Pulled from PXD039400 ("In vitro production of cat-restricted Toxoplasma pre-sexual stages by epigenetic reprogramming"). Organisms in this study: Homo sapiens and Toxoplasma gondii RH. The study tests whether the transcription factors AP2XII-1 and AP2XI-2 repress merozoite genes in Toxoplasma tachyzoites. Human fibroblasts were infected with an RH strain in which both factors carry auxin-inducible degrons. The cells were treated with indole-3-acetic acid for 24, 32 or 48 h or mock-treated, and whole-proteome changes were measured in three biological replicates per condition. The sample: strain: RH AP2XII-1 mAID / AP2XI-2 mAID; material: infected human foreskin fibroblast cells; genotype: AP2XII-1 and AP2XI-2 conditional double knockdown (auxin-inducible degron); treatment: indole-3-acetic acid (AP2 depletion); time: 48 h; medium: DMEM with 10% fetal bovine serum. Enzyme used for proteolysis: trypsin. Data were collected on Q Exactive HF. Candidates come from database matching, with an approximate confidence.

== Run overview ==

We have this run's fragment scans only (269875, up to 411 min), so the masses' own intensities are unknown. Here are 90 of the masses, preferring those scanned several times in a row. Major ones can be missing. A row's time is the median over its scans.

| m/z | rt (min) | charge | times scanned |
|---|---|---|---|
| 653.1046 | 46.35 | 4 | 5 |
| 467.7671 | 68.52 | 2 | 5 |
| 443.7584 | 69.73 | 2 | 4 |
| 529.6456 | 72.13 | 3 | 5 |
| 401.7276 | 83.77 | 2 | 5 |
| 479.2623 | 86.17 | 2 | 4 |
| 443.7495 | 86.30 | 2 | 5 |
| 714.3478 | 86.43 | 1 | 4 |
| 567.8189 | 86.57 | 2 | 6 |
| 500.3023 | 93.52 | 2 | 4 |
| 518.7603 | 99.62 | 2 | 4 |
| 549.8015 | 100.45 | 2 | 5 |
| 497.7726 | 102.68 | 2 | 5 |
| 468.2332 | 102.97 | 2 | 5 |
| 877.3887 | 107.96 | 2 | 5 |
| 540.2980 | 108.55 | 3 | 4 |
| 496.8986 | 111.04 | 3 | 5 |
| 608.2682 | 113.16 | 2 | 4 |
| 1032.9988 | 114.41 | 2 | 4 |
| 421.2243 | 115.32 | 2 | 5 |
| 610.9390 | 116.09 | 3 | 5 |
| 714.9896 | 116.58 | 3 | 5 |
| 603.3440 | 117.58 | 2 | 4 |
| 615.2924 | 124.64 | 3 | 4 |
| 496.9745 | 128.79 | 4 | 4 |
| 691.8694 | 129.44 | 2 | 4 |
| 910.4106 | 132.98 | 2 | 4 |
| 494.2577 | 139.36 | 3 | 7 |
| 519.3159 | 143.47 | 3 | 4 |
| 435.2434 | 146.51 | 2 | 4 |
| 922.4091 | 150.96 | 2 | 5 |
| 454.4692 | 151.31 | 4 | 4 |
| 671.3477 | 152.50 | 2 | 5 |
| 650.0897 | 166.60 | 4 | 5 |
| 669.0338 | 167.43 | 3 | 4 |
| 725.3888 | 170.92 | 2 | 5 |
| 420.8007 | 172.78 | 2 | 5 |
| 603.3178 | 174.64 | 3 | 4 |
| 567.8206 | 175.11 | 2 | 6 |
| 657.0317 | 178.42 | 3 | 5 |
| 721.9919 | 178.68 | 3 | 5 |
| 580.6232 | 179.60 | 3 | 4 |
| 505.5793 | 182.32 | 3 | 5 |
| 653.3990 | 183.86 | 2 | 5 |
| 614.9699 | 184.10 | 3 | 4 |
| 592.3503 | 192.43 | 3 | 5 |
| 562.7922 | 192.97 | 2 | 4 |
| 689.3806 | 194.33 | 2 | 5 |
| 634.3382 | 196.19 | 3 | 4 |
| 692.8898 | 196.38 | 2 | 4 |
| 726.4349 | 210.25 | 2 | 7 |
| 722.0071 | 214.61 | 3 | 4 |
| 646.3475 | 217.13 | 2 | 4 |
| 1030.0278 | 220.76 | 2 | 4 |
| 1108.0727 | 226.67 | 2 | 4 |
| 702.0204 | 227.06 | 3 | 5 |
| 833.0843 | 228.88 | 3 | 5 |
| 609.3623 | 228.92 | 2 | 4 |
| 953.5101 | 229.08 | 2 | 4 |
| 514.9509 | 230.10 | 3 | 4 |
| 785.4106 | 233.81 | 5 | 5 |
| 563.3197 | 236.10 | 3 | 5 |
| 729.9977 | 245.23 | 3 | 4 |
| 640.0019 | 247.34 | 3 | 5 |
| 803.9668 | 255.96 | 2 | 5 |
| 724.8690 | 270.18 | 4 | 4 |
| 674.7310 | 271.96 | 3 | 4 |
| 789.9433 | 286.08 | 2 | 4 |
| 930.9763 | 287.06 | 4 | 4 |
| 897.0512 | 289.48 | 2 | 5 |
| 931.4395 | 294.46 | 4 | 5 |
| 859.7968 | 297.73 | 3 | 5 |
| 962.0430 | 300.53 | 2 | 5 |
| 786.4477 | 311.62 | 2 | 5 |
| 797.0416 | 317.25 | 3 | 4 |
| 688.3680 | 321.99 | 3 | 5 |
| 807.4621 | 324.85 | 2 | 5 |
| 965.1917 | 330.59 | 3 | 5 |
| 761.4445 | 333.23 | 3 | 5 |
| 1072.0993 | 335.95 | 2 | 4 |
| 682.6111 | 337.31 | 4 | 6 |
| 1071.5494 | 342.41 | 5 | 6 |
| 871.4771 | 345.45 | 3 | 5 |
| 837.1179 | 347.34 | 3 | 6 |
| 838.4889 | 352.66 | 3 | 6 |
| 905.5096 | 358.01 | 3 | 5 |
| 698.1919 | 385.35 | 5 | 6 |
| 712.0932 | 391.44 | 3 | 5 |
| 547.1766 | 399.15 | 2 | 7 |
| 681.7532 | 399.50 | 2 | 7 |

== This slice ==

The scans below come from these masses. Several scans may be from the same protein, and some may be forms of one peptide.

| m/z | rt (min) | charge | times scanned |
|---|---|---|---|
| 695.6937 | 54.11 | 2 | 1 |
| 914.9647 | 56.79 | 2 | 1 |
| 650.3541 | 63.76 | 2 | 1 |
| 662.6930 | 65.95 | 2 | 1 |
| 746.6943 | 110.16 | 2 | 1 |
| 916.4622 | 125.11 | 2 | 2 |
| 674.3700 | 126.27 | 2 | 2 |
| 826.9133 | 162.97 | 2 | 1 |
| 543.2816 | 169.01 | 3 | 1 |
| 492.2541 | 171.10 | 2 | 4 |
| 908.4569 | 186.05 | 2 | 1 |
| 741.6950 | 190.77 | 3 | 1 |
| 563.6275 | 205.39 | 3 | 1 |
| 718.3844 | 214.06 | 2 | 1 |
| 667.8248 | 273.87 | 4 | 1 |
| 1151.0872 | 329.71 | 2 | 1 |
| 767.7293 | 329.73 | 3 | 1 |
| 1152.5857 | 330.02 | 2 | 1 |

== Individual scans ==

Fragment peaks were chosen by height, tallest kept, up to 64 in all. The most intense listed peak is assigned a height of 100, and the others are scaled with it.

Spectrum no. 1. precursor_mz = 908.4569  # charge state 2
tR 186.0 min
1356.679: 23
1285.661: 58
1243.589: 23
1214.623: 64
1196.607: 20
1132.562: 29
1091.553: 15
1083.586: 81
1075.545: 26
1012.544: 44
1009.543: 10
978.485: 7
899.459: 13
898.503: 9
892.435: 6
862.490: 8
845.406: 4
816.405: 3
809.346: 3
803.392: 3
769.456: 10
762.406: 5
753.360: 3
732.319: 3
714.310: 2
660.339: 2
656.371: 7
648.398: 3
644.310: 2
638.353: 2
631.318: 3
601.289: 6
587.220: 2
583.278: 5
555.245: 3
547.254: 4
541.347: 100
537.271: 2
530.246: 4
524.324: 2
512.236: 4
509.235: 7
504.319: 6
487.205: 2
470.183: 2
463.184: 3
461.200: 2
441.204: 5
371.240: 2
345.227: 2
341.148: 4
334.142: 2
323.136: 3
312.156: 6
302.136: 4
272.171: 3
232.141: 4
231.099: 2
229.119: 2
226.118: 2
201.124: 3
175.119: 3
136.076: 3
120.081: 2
Explained peaks: y5 at 541.35, y10 at 1083.59, y11 at 1214.62, y12 at 1285.66, y9 at 1012.54, y11-H2O at 1196.61, y7 at 769.46, y8 at 898.50, y6 at 656.37, b3-H2O at 312.16, b6 at 601.29, b4-H2O at 441.20, b6-H2O at 583.28, b5 at 530.25, y2 at 232.14, int(TEA) at 302.14, b5-H2O at 512.24, a2 at 201.12, y1 at 175.12, b7 at 732.32, b7-H2O at 714.31, y3 at 345.23, b2 at 229.12, y5-NH3 at 524.32, int(TE) at 231.10
Proposed peptide: DLTEAAMANELDPVIGR at M+1
Confidence in the match: 99%

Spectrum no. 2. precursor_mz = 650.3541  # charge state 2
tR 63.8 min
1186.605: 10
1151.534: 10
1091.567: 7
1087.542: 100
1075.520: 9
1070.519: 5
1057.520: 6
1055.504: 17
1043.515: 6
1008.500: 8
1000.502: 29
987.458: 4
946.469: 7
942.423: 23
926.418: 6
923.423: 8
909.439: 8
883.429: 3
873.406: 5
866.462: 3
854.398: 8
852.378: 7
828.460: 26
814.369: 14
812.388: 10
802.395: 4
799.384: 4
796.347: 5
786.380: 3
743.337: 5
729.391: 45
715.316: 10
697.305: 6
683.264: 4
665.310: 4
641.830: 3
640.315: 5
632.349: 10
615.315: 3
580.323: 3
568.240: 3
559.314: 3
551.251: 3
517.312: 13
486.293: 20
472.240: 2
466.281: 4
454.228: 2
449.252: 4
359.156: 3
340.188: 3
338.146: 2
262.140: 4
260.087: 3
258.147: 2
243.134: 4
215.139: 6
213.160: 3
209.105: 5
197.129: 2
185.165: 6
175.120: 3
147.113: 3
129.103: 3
Explained peaks: y11 at 1087.54, y7 at 729.39, y10 at 1000.50, y8 at 828.46, y5 at 517.31, y12 at 1186.61, int(TL) at 215.14, a2 at 185.17, y11-NH3 at 1070.52, parent-NH3++ at 641.83, y6-NH3 at 615.32, int(VSGD) at 359.16, y1 at 175.12, b2 at 213.16, int(SGD) at 260.09, b5-H2O at 454.23, int(VP) at 197.13, b5 at 472.24
Proposed peptide: IVSGDVPDTLAGR
Confidence in the match: 99%

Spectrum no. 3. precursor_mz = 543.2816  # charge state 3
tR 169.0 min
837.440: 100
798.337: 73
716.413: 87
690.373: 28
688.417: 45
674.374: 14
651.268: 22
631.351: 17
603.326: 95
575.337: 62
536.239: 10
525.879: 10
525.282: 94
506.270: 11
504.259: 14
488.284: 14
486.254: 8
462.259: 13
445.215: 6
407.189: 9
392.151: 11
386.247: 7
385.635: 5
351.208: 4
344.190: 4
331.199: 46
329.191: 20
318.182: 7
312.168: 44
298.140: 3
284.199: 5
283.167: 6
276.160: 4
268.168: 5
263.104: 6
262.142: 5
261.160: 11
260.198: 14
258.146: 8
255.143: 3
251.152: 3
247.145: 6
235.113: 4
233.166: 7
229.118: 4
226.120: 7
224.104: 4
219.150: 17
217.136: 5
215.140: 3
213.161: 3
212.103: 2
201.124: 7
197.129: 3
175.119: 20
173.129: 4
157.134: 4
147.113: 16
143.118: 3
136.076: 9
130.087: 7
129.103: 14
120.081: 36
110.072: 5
Explained peaks: b5 at 603.33, b6 at 716.41, y6 at 798.34, a6 at 688.42, F immonium at 120.08, y5 at 651.27, y1 at 147.11, y1-H2O at 129.10, b4 at 504.26, y4 at 536.24, Y immonium at 136.08, b4-H2O at 486.25, y2-H2O at 258.15, y1-NH3 at 130.09, y2 at 276.16
Proposed peptide: RPYSVLLFDEMEK at M+1
Confidence in the match: 99%

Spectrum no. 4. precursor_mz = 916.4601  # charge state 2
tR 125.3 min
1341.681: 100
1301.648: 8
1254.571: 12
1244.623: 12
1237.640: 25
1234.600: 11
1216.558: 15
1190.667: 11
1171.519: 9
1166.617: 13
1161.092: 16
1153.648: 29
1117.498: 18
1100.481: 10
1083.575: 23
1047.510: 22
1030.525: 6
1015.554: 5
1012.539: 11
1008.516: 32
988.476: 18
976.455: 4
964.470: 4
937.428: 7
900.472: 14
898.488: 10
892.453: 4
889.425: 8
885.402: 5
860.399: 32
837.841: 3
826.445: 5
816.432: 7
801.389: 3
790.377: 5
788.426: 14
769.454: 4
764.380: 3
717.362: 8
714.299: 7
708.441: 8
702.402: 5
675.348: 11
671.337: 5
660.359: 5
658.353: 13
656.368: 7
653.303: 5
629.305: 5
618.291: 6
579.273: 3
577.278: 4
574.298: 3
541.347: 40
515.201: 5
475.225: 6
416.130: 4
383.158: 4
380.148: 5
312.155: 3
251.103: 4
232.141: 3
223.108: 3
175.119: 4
Explained peaks: y5 at 541.35, y10 at 1083.58, y11-CH4SO at 1166.62, y9 at 1012.54, y8 at 898.49, y12 at 1301.65, y6 at 656.37, y7 at 769.45, y1 at 175.12, b3-H2O at 312.16, y2 at 232.14
Proposed peptide: DLTEAAM(+15.99)ANELDPVIGR at M+1
Confidence in the match: 90%

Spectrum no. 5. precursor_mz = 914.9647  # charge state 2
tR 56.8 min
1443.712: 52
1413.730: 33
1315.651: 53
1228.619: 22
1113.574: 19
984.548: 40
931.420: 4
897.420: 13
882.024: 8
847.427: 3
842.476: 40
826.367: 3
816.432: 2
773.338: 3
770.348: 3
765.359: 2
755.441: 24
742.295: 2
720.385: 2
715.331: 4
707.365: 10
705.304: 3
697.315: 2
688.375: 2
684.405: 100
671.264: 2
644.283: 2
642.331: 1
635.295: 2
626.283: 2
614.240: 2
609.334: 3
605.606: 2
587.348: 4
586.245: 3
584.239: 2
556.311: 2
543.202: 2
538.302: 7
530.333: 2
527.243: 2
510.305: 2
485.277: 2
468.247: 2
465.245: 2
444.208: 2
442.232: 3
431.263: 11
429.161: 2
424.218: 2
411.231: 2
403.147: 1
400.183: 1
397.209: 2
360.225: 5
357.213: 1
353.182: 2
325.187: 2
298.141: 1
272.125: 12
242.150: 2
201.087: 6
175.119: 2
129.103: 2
Explained peaks: y8 at 684.41, y15 at 1315.65, y17 at 1443.71, y12 at 984.55, y10 at 842.48, y9 at 755.44, y14 at 1228.62, b3 at 272.13, y5 at 431.26, b2 at 201.09, y4 at 360.23, b8 at 715.33, y7 at 587.35, b9-H2O at 826.37, b5 at 442.23, int(ALG) at 242.15, y6 at 530.33, b8-H2O at 697.32, b5-H2O at 424.22, y1-H2O at 129.10, int(APGV) at 325.19, int(ASDE) at 403.15
Proposed peptide: AEALGASDEAASAPGVAGGVK at M+1
Confidence in the match: 99%

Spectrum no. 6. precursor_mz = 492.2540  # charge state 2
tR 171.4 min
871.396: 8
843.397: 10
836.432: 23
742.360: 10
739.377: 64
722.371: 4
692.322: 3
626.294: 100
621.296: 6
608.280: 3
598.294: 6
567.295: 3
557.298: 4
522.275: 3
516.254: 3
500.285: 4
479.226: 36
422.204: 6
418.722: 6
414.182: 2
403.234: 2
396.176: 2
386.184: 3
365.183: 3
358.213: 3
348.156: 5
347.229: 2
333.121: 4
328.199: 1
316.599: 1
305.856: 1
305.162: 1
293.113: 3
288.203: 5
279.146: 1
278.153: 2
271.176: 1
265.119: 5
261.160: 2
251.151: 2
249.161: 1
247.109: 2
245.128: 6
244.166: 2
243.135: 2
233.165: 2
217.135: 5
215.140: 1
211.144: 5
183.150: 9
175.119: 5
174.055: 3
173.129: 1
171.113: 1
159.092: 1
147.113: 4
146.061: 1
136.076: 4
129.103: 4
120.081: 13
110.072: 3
Explained peaks: y5 at 626.29, y6 at 739.38, y4 at 479.23, y7 at 836.43, F immonium at 120.08, int(PL-CO) at 183.15, b2 at 245.13, y3 at 422.20, y7++ at 418.72, a2 at 217.14, y2-NH3 at 348.16, int(PL) at 211.14, y1-H2O at 129.10, int(GGW(+31.99)) at 333.12, y1 at 147.11, y2 at 365.18, b3 at 358.21, int(LF-CO) at 233.17, int(LF) at 261.16, W immonium at 159.09
Proposed peptide: FPLFGGW(+31.99)K
Confidence in the match: 90%

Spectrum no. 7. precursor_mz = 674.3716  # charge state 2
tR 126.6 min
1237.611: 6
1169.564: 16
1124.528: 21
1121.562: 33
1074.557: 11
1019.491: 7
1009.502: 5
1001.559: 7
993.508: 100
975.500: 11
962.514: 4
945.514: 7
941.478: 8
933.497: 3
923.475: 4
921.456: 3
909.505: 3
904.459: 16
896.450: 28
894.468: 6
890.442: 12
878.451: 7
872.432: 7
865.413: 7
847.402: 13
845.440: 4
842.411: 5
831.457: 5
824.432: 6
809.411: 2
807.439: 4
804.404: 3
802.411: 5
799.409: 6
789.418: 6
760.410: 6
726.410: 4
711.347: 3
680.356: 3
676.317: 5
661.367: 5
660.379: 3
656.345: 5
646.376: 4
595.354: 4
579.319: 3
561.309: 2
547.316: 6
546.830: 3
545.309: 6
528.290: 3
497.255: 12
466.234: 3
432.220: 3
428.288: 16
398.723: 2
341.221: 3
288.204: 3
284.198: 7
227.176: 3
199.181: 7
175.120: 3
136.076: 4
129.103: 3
Explained peaks: y9 at 993.51, y11 at 1121.56, y8 at 896.45, y9++ at 497.26, y9-H2O at 975.50, b3 at 284.20, y8-H2O at 878.45, a2 at 199.18, y7 at 799.41, Y immonium at 136.08, b2 at 227.18, y5 at 579.32, y4 at 466.23, y1-H2O at 129.10, y5-H2O at 561.31
Proposed peptide: LIGAPPGYIGFDK
Confidence in the match: 99%

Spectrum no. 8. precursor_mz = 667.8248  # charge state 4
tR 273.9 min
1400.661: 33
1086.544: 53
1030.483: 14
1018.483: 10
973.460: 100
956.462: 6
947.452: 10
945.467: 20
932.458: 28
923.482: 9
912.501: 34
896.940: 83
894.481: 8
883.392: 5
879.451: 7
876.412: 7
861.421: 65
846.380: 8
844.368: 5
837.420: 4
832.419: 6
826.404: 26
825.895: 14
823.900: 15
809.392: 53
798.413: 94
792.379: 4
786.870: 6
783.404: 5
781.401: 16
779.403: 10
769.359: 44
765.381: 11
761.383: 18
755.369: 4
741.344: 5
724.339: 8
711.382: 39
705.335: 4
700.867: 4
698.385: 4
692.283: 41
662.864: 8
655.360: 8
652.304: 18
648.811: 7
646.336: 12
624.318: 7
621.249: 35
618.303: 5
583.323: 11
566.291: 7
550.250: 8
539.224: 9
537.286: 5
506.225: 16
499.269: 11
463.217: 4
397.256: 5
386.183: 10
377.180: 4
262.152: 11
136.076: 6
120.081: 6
Explained peaks: b15++ at 896.94, b14++ at 861.42, b12++ at 769.36, y6 at 692.28, y5 at 621.25, b11 at 1400.66, b16++ at 932.46, b13++ iso1 at 826.40, y4 at 506.23, b13++ at 825.90, y2 at 262.15, y10 at 1018.48, y9 at 947.45, y11++ at 566.29, y8 at 876.41, Y immonium at 136.08, y3 at 377.18, y15++ at 792.38
Proposed peptide: LQWHDEYISVEHLAAALADEDSR
Confidence in the match: 99%

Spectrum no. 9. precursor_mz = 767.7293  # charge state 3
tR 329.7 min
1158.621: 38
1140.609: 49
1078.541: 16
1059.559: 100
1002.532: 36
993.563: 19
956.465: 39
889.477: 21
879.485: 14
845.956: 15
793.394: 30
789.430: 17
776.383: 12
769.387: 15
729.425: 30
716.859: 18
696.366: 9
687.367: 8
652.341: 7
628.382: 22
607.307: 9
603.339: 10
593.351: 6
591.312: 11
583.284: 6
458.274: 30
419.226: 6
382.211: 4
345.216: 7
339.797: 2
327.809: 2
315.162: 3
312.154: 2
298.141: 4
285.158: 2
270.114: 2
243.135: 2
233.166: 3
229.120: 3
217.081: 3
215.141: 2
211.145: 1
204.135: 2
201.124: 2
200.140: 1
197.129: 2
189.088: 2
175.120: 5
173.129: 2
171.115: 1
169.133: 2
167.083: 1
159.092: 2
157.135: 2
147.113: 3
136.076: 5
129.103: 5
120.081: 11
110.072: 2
Explained peaks: y10 at 1059.56, y11-H2O at 1140.61, y11 at 1158.62, y9 at 1002.53, y4 at 458.27, y7 at 729.43, y6 at 628.38, y1 at 175.12, b3-H2O at 298.14, int(DI) at 229.12, b2 at 217.08, int(PV) at 197.13, a2 at 189.09, int(TV) at 201.12, int(TV-CO) at 173.13, W immonium at 159.09, int(PV-CO) at 169.13, int(IP) at 211.15, int(GI) at 171.12
Proposed peptide: DTVTAEDIAQVVGSWTGIPVSR
Confidence in the match: 90%

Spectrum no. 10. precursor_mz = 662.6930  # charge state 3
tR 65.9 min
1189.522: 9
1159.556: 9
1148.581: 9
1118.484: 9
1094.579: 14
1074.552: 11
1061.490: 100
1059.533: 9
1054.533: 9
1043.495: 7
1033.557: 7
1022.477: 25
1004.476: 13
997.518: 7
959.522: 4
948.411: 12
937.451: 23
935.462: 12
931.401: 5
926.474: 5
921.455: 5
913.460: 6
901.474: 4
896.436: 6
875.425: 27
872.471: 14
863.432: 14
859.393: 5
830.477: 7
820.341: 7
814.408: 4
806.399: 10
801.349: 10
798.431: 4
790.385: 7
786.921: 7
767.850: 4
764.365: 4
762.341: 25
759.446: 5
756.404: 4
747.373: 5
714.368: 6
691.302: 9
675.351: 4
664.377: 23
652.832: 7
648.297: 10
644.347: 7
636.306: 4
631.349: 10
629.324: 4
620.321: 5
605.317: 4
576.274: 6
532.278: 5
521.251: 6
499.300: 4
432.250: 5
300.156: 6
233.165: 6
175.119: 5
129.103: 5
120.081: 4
Explained peaks: y9 at 1074.55, y5 at 631.35, y7 at 830.48, y13++ at 786.92, b3 at 300.16, y12-NH3++ at 714.37, y6 at 759.45, y1-H2O at 129.10, y4 at 532.28, b11-NH3++ at 605.32, b7 at 798.43, y8 at 959.52
Proposed peptide: IADLKQEIDEAKVEQQK at M+1
Confidence in the match: 90%

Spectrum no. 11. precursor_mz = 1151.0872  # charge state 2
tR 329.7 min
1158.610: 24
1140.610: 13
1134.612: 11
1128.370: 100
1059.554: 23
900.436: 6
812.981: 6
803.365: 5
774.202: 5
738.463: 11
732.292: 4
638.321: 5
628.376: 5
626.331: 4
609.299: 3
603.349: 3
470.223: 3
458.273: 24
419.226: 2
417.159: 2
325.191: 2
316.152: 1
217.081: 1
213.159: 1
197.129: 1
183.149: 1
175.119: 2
Same neutral mass as scan 9, in a different charge state and at about the same time. Recurring here: that scan's b2, y1, y4, y6, y10 and y11.
Explained peaks: y4 at 458.27, y11 at 1158.61, y10 at 1059.55, y11-H2O at 1140.61, y6 at 628.38, b7 at 732.29, b5-H2O at 470.22, int(TAED) at 417.16, y1 at 175.12, b3 at 316.15, b2 at 217.08
Proposed peptide: DTVTAEDIAQVVGSWTGIPVSR
Confidence in the match: 90%

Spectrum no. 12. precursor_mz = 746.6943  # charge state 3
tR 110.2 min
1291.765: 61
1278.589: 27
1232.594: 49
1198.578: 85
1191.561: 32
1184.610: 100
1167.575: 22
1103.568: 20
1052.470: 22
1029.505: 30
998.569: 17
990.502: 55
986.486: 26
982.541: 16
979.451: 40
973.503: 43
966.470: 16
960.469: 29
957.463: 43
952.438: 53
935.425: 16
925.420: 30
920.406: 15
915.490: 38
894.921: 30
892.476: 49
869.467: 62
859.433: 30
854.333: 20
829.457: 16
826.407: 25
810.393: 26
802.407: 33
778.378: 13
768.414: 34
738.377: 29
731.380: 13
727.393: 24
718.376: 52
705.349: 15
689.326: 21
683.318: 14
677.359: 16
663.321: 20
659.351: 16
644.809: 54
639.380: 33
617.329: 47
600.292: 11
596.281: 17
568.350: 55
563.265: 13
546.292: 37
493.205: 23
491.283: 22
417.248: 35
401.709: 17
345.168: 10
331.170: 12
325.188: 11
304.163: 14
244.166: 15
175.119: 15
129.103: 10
Explained peaks: none made
Proposed peptide: unidentified

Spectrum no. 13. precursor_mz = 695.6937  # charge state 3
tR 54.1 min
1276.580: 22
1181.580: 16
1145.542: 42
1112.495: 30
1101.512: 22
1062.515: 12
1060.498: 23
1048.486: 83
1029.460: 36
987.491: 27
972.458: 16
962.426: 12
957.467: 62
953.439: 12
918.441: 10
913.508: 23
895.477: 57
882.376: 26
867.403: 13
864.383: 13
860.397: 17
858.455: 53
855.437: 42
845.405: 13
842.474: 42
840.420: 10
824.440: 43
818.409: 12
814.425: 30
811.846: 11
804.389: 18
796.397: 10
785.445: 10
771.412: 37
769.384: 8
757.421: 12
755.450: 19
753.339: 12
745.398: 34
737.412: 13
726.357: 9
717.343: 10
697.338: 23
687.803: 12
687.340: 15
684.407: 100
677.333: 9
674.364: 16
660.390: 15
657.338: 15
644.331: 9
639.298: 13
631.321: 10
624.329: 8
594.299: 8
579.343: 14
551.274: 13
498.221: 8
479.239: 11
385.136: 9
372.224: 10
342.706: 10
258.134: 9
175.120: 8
Explained peaks: y8 at 684.41, y10 at 842.47, y19++ at 814.43, y11 at 913.51, b11 at 1101.51, y9 at 755.45, b10 at 972.46, b9-NH3 at 840.42, y8++ at 342.71, b6-H2O at 624.33
Proposed peptide: EKAEALGASDEAASAPGVAGGVK
Confidence in the match: 90%

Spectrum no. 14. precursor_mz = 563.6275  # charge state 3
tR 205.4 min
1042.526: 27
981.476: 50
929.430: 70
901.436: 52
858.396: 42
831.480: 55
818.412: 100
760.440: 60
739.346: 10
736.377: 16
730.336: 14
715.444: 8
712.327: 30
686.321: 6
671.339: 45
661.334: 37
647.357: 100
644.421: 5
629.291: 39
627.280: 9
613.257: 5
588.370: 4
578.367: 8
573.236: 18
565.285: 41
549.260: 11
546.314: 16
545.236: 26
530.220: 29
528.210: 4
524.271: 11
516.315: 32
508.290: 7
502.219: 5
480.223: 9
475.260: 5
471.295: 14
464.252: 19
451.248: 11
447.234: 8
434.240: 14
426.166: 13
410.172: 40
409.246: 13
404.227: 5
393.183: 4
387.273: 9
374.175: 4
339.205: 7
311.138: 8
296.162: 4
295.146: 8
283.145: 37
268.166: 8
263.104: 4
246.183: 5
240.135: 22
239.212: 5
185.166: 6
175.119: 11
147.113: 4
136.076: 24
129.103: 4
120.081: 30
Explained peaks: y5 at 647.36, b8 at 929.43, y6 at 760.44, y7 at 831.48, a8 at 901.44, b7 at 858.40, b5 at 629.29, y4 at 516.32, b6-H2O at 712.33, b4 at 530.22, b9 at 1042.53, b6 at 730.34, y1 at 175.12, y3 at 387.27, int(LME) at 374.18
Proposed peptide: DREEVTQALMEIVR
Confidence in the match: 99%

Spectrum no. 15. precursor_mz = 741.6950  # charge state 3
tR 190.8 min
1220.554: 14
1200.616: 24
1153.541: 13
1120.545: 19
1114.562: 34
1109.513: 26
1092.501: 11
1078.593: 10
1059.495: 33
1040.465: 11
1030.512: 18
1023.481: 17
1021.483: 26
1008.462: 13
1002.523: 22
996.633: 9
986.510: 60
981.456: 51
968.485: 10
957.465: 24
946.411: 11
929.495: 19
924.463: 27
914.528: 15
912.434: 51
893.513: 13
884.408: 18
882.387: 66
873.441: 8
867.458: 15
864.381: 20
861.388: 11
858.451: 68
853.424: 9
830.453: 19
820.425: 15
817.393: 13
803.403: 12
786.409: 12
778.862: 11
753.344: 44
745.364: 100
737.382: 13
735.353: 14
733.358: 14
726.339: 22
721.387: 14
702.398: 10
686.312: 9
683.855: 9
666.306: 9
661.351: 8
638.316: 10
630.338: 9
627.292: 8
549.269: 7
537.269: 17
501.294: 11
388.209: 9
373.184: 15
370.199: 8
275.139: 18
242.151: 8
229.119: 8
Explained peaks: b6 at 745.36, b7 at 858.45, y7 at 882.39, b8 at 986.51, y8 at 981.46, y6 at 753.34, b9 at 1114.56, y9 at 1109.51, y7-H2O at 864.38, a7 at 830.45, y4 at 537.27, b6++ at 373.18, y10-NH3 at 1220.55, b4 at 501.29, b3 at 388.21, y5 at 666.31, b5 at 630.34, int(LQ) at 242.15, int(DL) at 229.12, b3-H2O at 370.20, b9-NH3++ at 549.27
Proposed peptide: HHLIEDLQQQVESEFDQK
Confidence in the match: 99%

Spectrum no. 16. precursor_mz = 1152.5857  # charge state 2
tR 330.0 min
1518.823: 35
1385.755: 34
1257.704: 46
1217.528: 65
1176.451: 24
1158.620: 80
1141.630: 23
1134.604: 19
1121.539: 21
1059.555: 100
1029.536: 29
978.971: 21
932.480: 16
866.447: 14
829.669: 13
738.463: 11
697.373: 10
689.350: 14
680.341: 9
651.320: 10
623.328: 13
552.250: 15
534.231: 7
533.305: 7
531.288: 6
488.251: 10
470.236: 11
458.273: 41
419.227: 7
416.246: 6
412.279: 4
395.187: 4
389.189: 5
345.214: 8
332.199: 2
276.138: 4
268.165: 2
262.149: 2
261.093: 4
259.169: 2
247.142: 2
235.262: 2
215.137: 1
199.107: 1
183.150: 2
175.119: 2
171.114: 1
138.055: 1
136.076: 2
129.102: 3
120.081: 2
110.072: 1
Explained peaks: y10 at 1059.56, y11 at 1158.62, y12 at 1257.70, y4 at 458.27, y13 at 1385.76, y1 at 175.12, y2 at 262.15, int(GIP) at 268.17
Proposed peptide: DTVTAEDIAQVVGSWTGIPVSR at M+3
Confidence in the match: 45%
Lower-ranked matches: anything else (55%)

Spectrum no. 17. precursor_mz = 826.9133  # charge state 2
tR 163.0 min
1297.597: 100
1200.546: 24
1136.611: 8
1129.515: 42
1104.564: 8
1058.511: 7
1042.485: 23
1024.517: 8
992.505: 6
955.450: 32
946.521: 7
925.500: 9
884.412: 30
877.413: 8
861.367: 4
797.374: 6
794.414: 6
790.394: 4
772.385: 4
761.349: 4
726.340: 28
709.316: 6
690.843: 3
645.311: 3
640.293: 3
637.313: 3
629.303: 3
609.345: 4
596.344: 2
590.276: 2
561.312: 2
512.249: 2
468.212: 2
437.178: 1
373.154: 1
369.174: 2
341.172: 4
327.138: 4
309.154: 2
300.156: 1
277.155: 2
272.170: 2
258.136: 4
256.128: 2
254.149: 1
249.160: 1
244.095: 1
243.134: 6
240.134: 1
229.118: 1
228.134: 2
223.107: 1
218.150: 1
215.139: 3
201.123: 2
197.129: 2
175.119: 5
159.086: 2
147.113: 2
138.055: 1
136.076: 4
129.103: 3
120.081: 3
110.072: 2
Explained peaks: y12 at 1297.60, y10 at 1129.52, y8 at 955.45, y7 at 884.41, y5 at 726.34, y11 at 1200.55, y9 at 1042.49, b11 at 1024.52, y6 at 797.37, b2 at 243.13, y5-NH3 at 709.32, y1 at 175.12, y14-H2O++ at 761.35, F immonium at 120.08, a2 at 215.14, y12-H2O++ at 640.29, int(PAS) at 256.13
Proposed peptide: LEIPASSASAPFFC(+57.02)R
Confidence in the match: 99%

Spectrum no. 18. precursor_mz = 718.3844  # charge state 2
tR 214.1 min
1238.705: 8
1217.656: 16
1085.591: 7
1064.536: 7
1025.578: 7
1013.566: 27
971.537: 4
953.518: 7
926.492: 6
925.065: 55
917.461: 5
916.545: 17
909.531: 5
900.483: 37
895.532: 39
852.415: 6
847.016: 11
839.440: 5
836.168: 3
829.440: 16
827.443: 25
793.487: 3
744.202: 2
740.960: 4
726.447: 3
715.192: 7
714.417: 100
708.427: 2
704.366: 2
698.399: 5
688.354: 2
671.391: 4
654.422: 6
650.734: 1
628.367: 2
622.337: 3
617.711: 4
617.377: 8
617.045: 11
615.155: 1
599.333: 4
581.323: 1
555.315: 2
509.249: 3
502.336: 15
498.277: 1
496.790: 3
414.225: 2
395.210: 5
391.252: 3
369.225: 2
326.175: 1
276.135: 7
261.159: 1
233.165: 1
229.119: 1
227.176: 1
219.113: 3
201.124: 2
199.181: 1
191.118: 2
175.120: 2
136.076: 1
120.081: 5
Explained peaks: y6 at 714.42, y8 at 900.48, y9 at 1013.57, y11 at 1217.66, y7 at 829.44, y4 at 502.34, b3 at 276.14, F immonium at 120.08, b2 at 219.11, y1 at 175.12, a2 at 191.12, int(DI-CO) at 201.12, int(DI) at 229.12, int(IL) at 227.18, int(PDI) at 326.18, y9-H2O++ at 498.28, int(IL-CO) at 199.18, int(FL-CO) at 233.17, int(FL) at 261.16
Proposed peptide: FAGFLADPDILTR
Confidence in the match: 99%

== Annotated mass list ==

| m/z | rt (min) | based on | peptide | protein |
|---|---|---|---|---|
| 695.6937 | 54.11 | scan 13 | EKAEALGASDEAASAPGVAGGVK | DNA repair enzyme (Q8MWS7) |
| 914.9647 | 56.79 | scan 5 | AEALGASDEAASAPGVAGGVK at M+1 | DNA repair enzyme (Q8MWS7) |
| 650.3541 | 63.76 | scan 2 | IVSGDVPDTLAGR | Chaperone clpB protein (A0A125YWA1) |
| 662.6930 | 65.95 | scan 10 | IADLKQEIDEAKVEQQK at M+1 | Chaperone clpB protein (A0A125YWA1) |
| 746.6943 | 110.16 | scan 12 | not assigned | - |
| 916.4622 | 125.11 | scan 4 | DLTEAAM(+15.99)ANELDPVIGR at M+1 | Chaperone clpB protein (A0A125YWA1) |
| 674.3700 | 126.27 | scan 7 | LIGAPPGYIGFDK | Chaperone clpB protein (A0A125YWA1) |
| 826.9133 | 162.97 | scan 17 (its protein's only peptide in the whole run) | LEIPASSASAPFFC(+57.02)R | Uncharacterized protein (A0A7J6JWR5) (rests on one peptide) |
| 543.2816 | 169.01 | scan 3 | RPYSVLLFDEMEK at M+1 | Chaperone clpB protein (A0A125YWA1) |
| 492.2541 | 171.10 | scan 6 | FPLFGGW(+31.99)K | RPN1 |
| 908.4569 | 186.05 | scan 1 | DLTEAAMANELDPVIGR at M+1 | Chaperone clpB protein (A0A125YWA1) |
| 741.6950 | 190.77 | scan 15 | HHLIEDLQQQVESEFDQK | Alveolin domain containing intermediate filament IMC3 (A0A0F7V9N9) |
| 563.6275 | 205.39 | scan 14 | DREEVTQALMEIVR | Chaperone clpB protein (A0A125YWA1) |
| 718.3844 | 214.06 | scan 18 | FAGFLADPDILTR | Alveolin domain containing intermediate filament IMC3 (A0A0F7V9N9) |
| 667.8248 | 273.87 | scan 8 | LQWHDEYISVEHLAAALADEDSR | Chaperone clpB protein (A0A125YWA1) |
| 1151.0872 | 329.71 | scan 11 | DTVTAEDIAQVVGSWTGIPVSR | Chaperone clpB protein (A0A125YWA1) |
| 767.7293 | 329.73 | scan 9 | DTVTAEDIAQVVGSWTGIPVSR | Chaperone clpB protein (A0A125YWA1) |
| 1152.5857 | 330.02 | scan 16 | DTVTAEDIAQVVGSWTGIPVSR at M+3 (only a guess) | Chaperone clpB protein (A0A125YWA1), if the peptide is right |

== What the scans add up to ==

- Scans 1, 2, 3, 4, 7, 8, 9, 10, 11 and 14: 8 peptides of Chaperone clpB protein (TGVEG_268650, A0A125YWA1, Toxoplasma gondii). These scans cover residues 206-228, 275-291, 331-343, 585-601, 646-667, 763-775, 786-798 and 850-863 of its 1020 residues. Scan 16 may belong here too.
- Scans 5 and 13: 2 peptides of DNA repair enzyme (Q8MWS7, Toxoplasma gondii). These scans cover residues 145-167 of its 466 residues.
- Scans 15 and 18: 2 peptides of Alveolin domain containing intermediate filament IMC3 (BN1205_038290, A0A0F7V9N9, Toxoplasma gondii). These scans cover residues 430-442 and 496-513 of its 538 residues.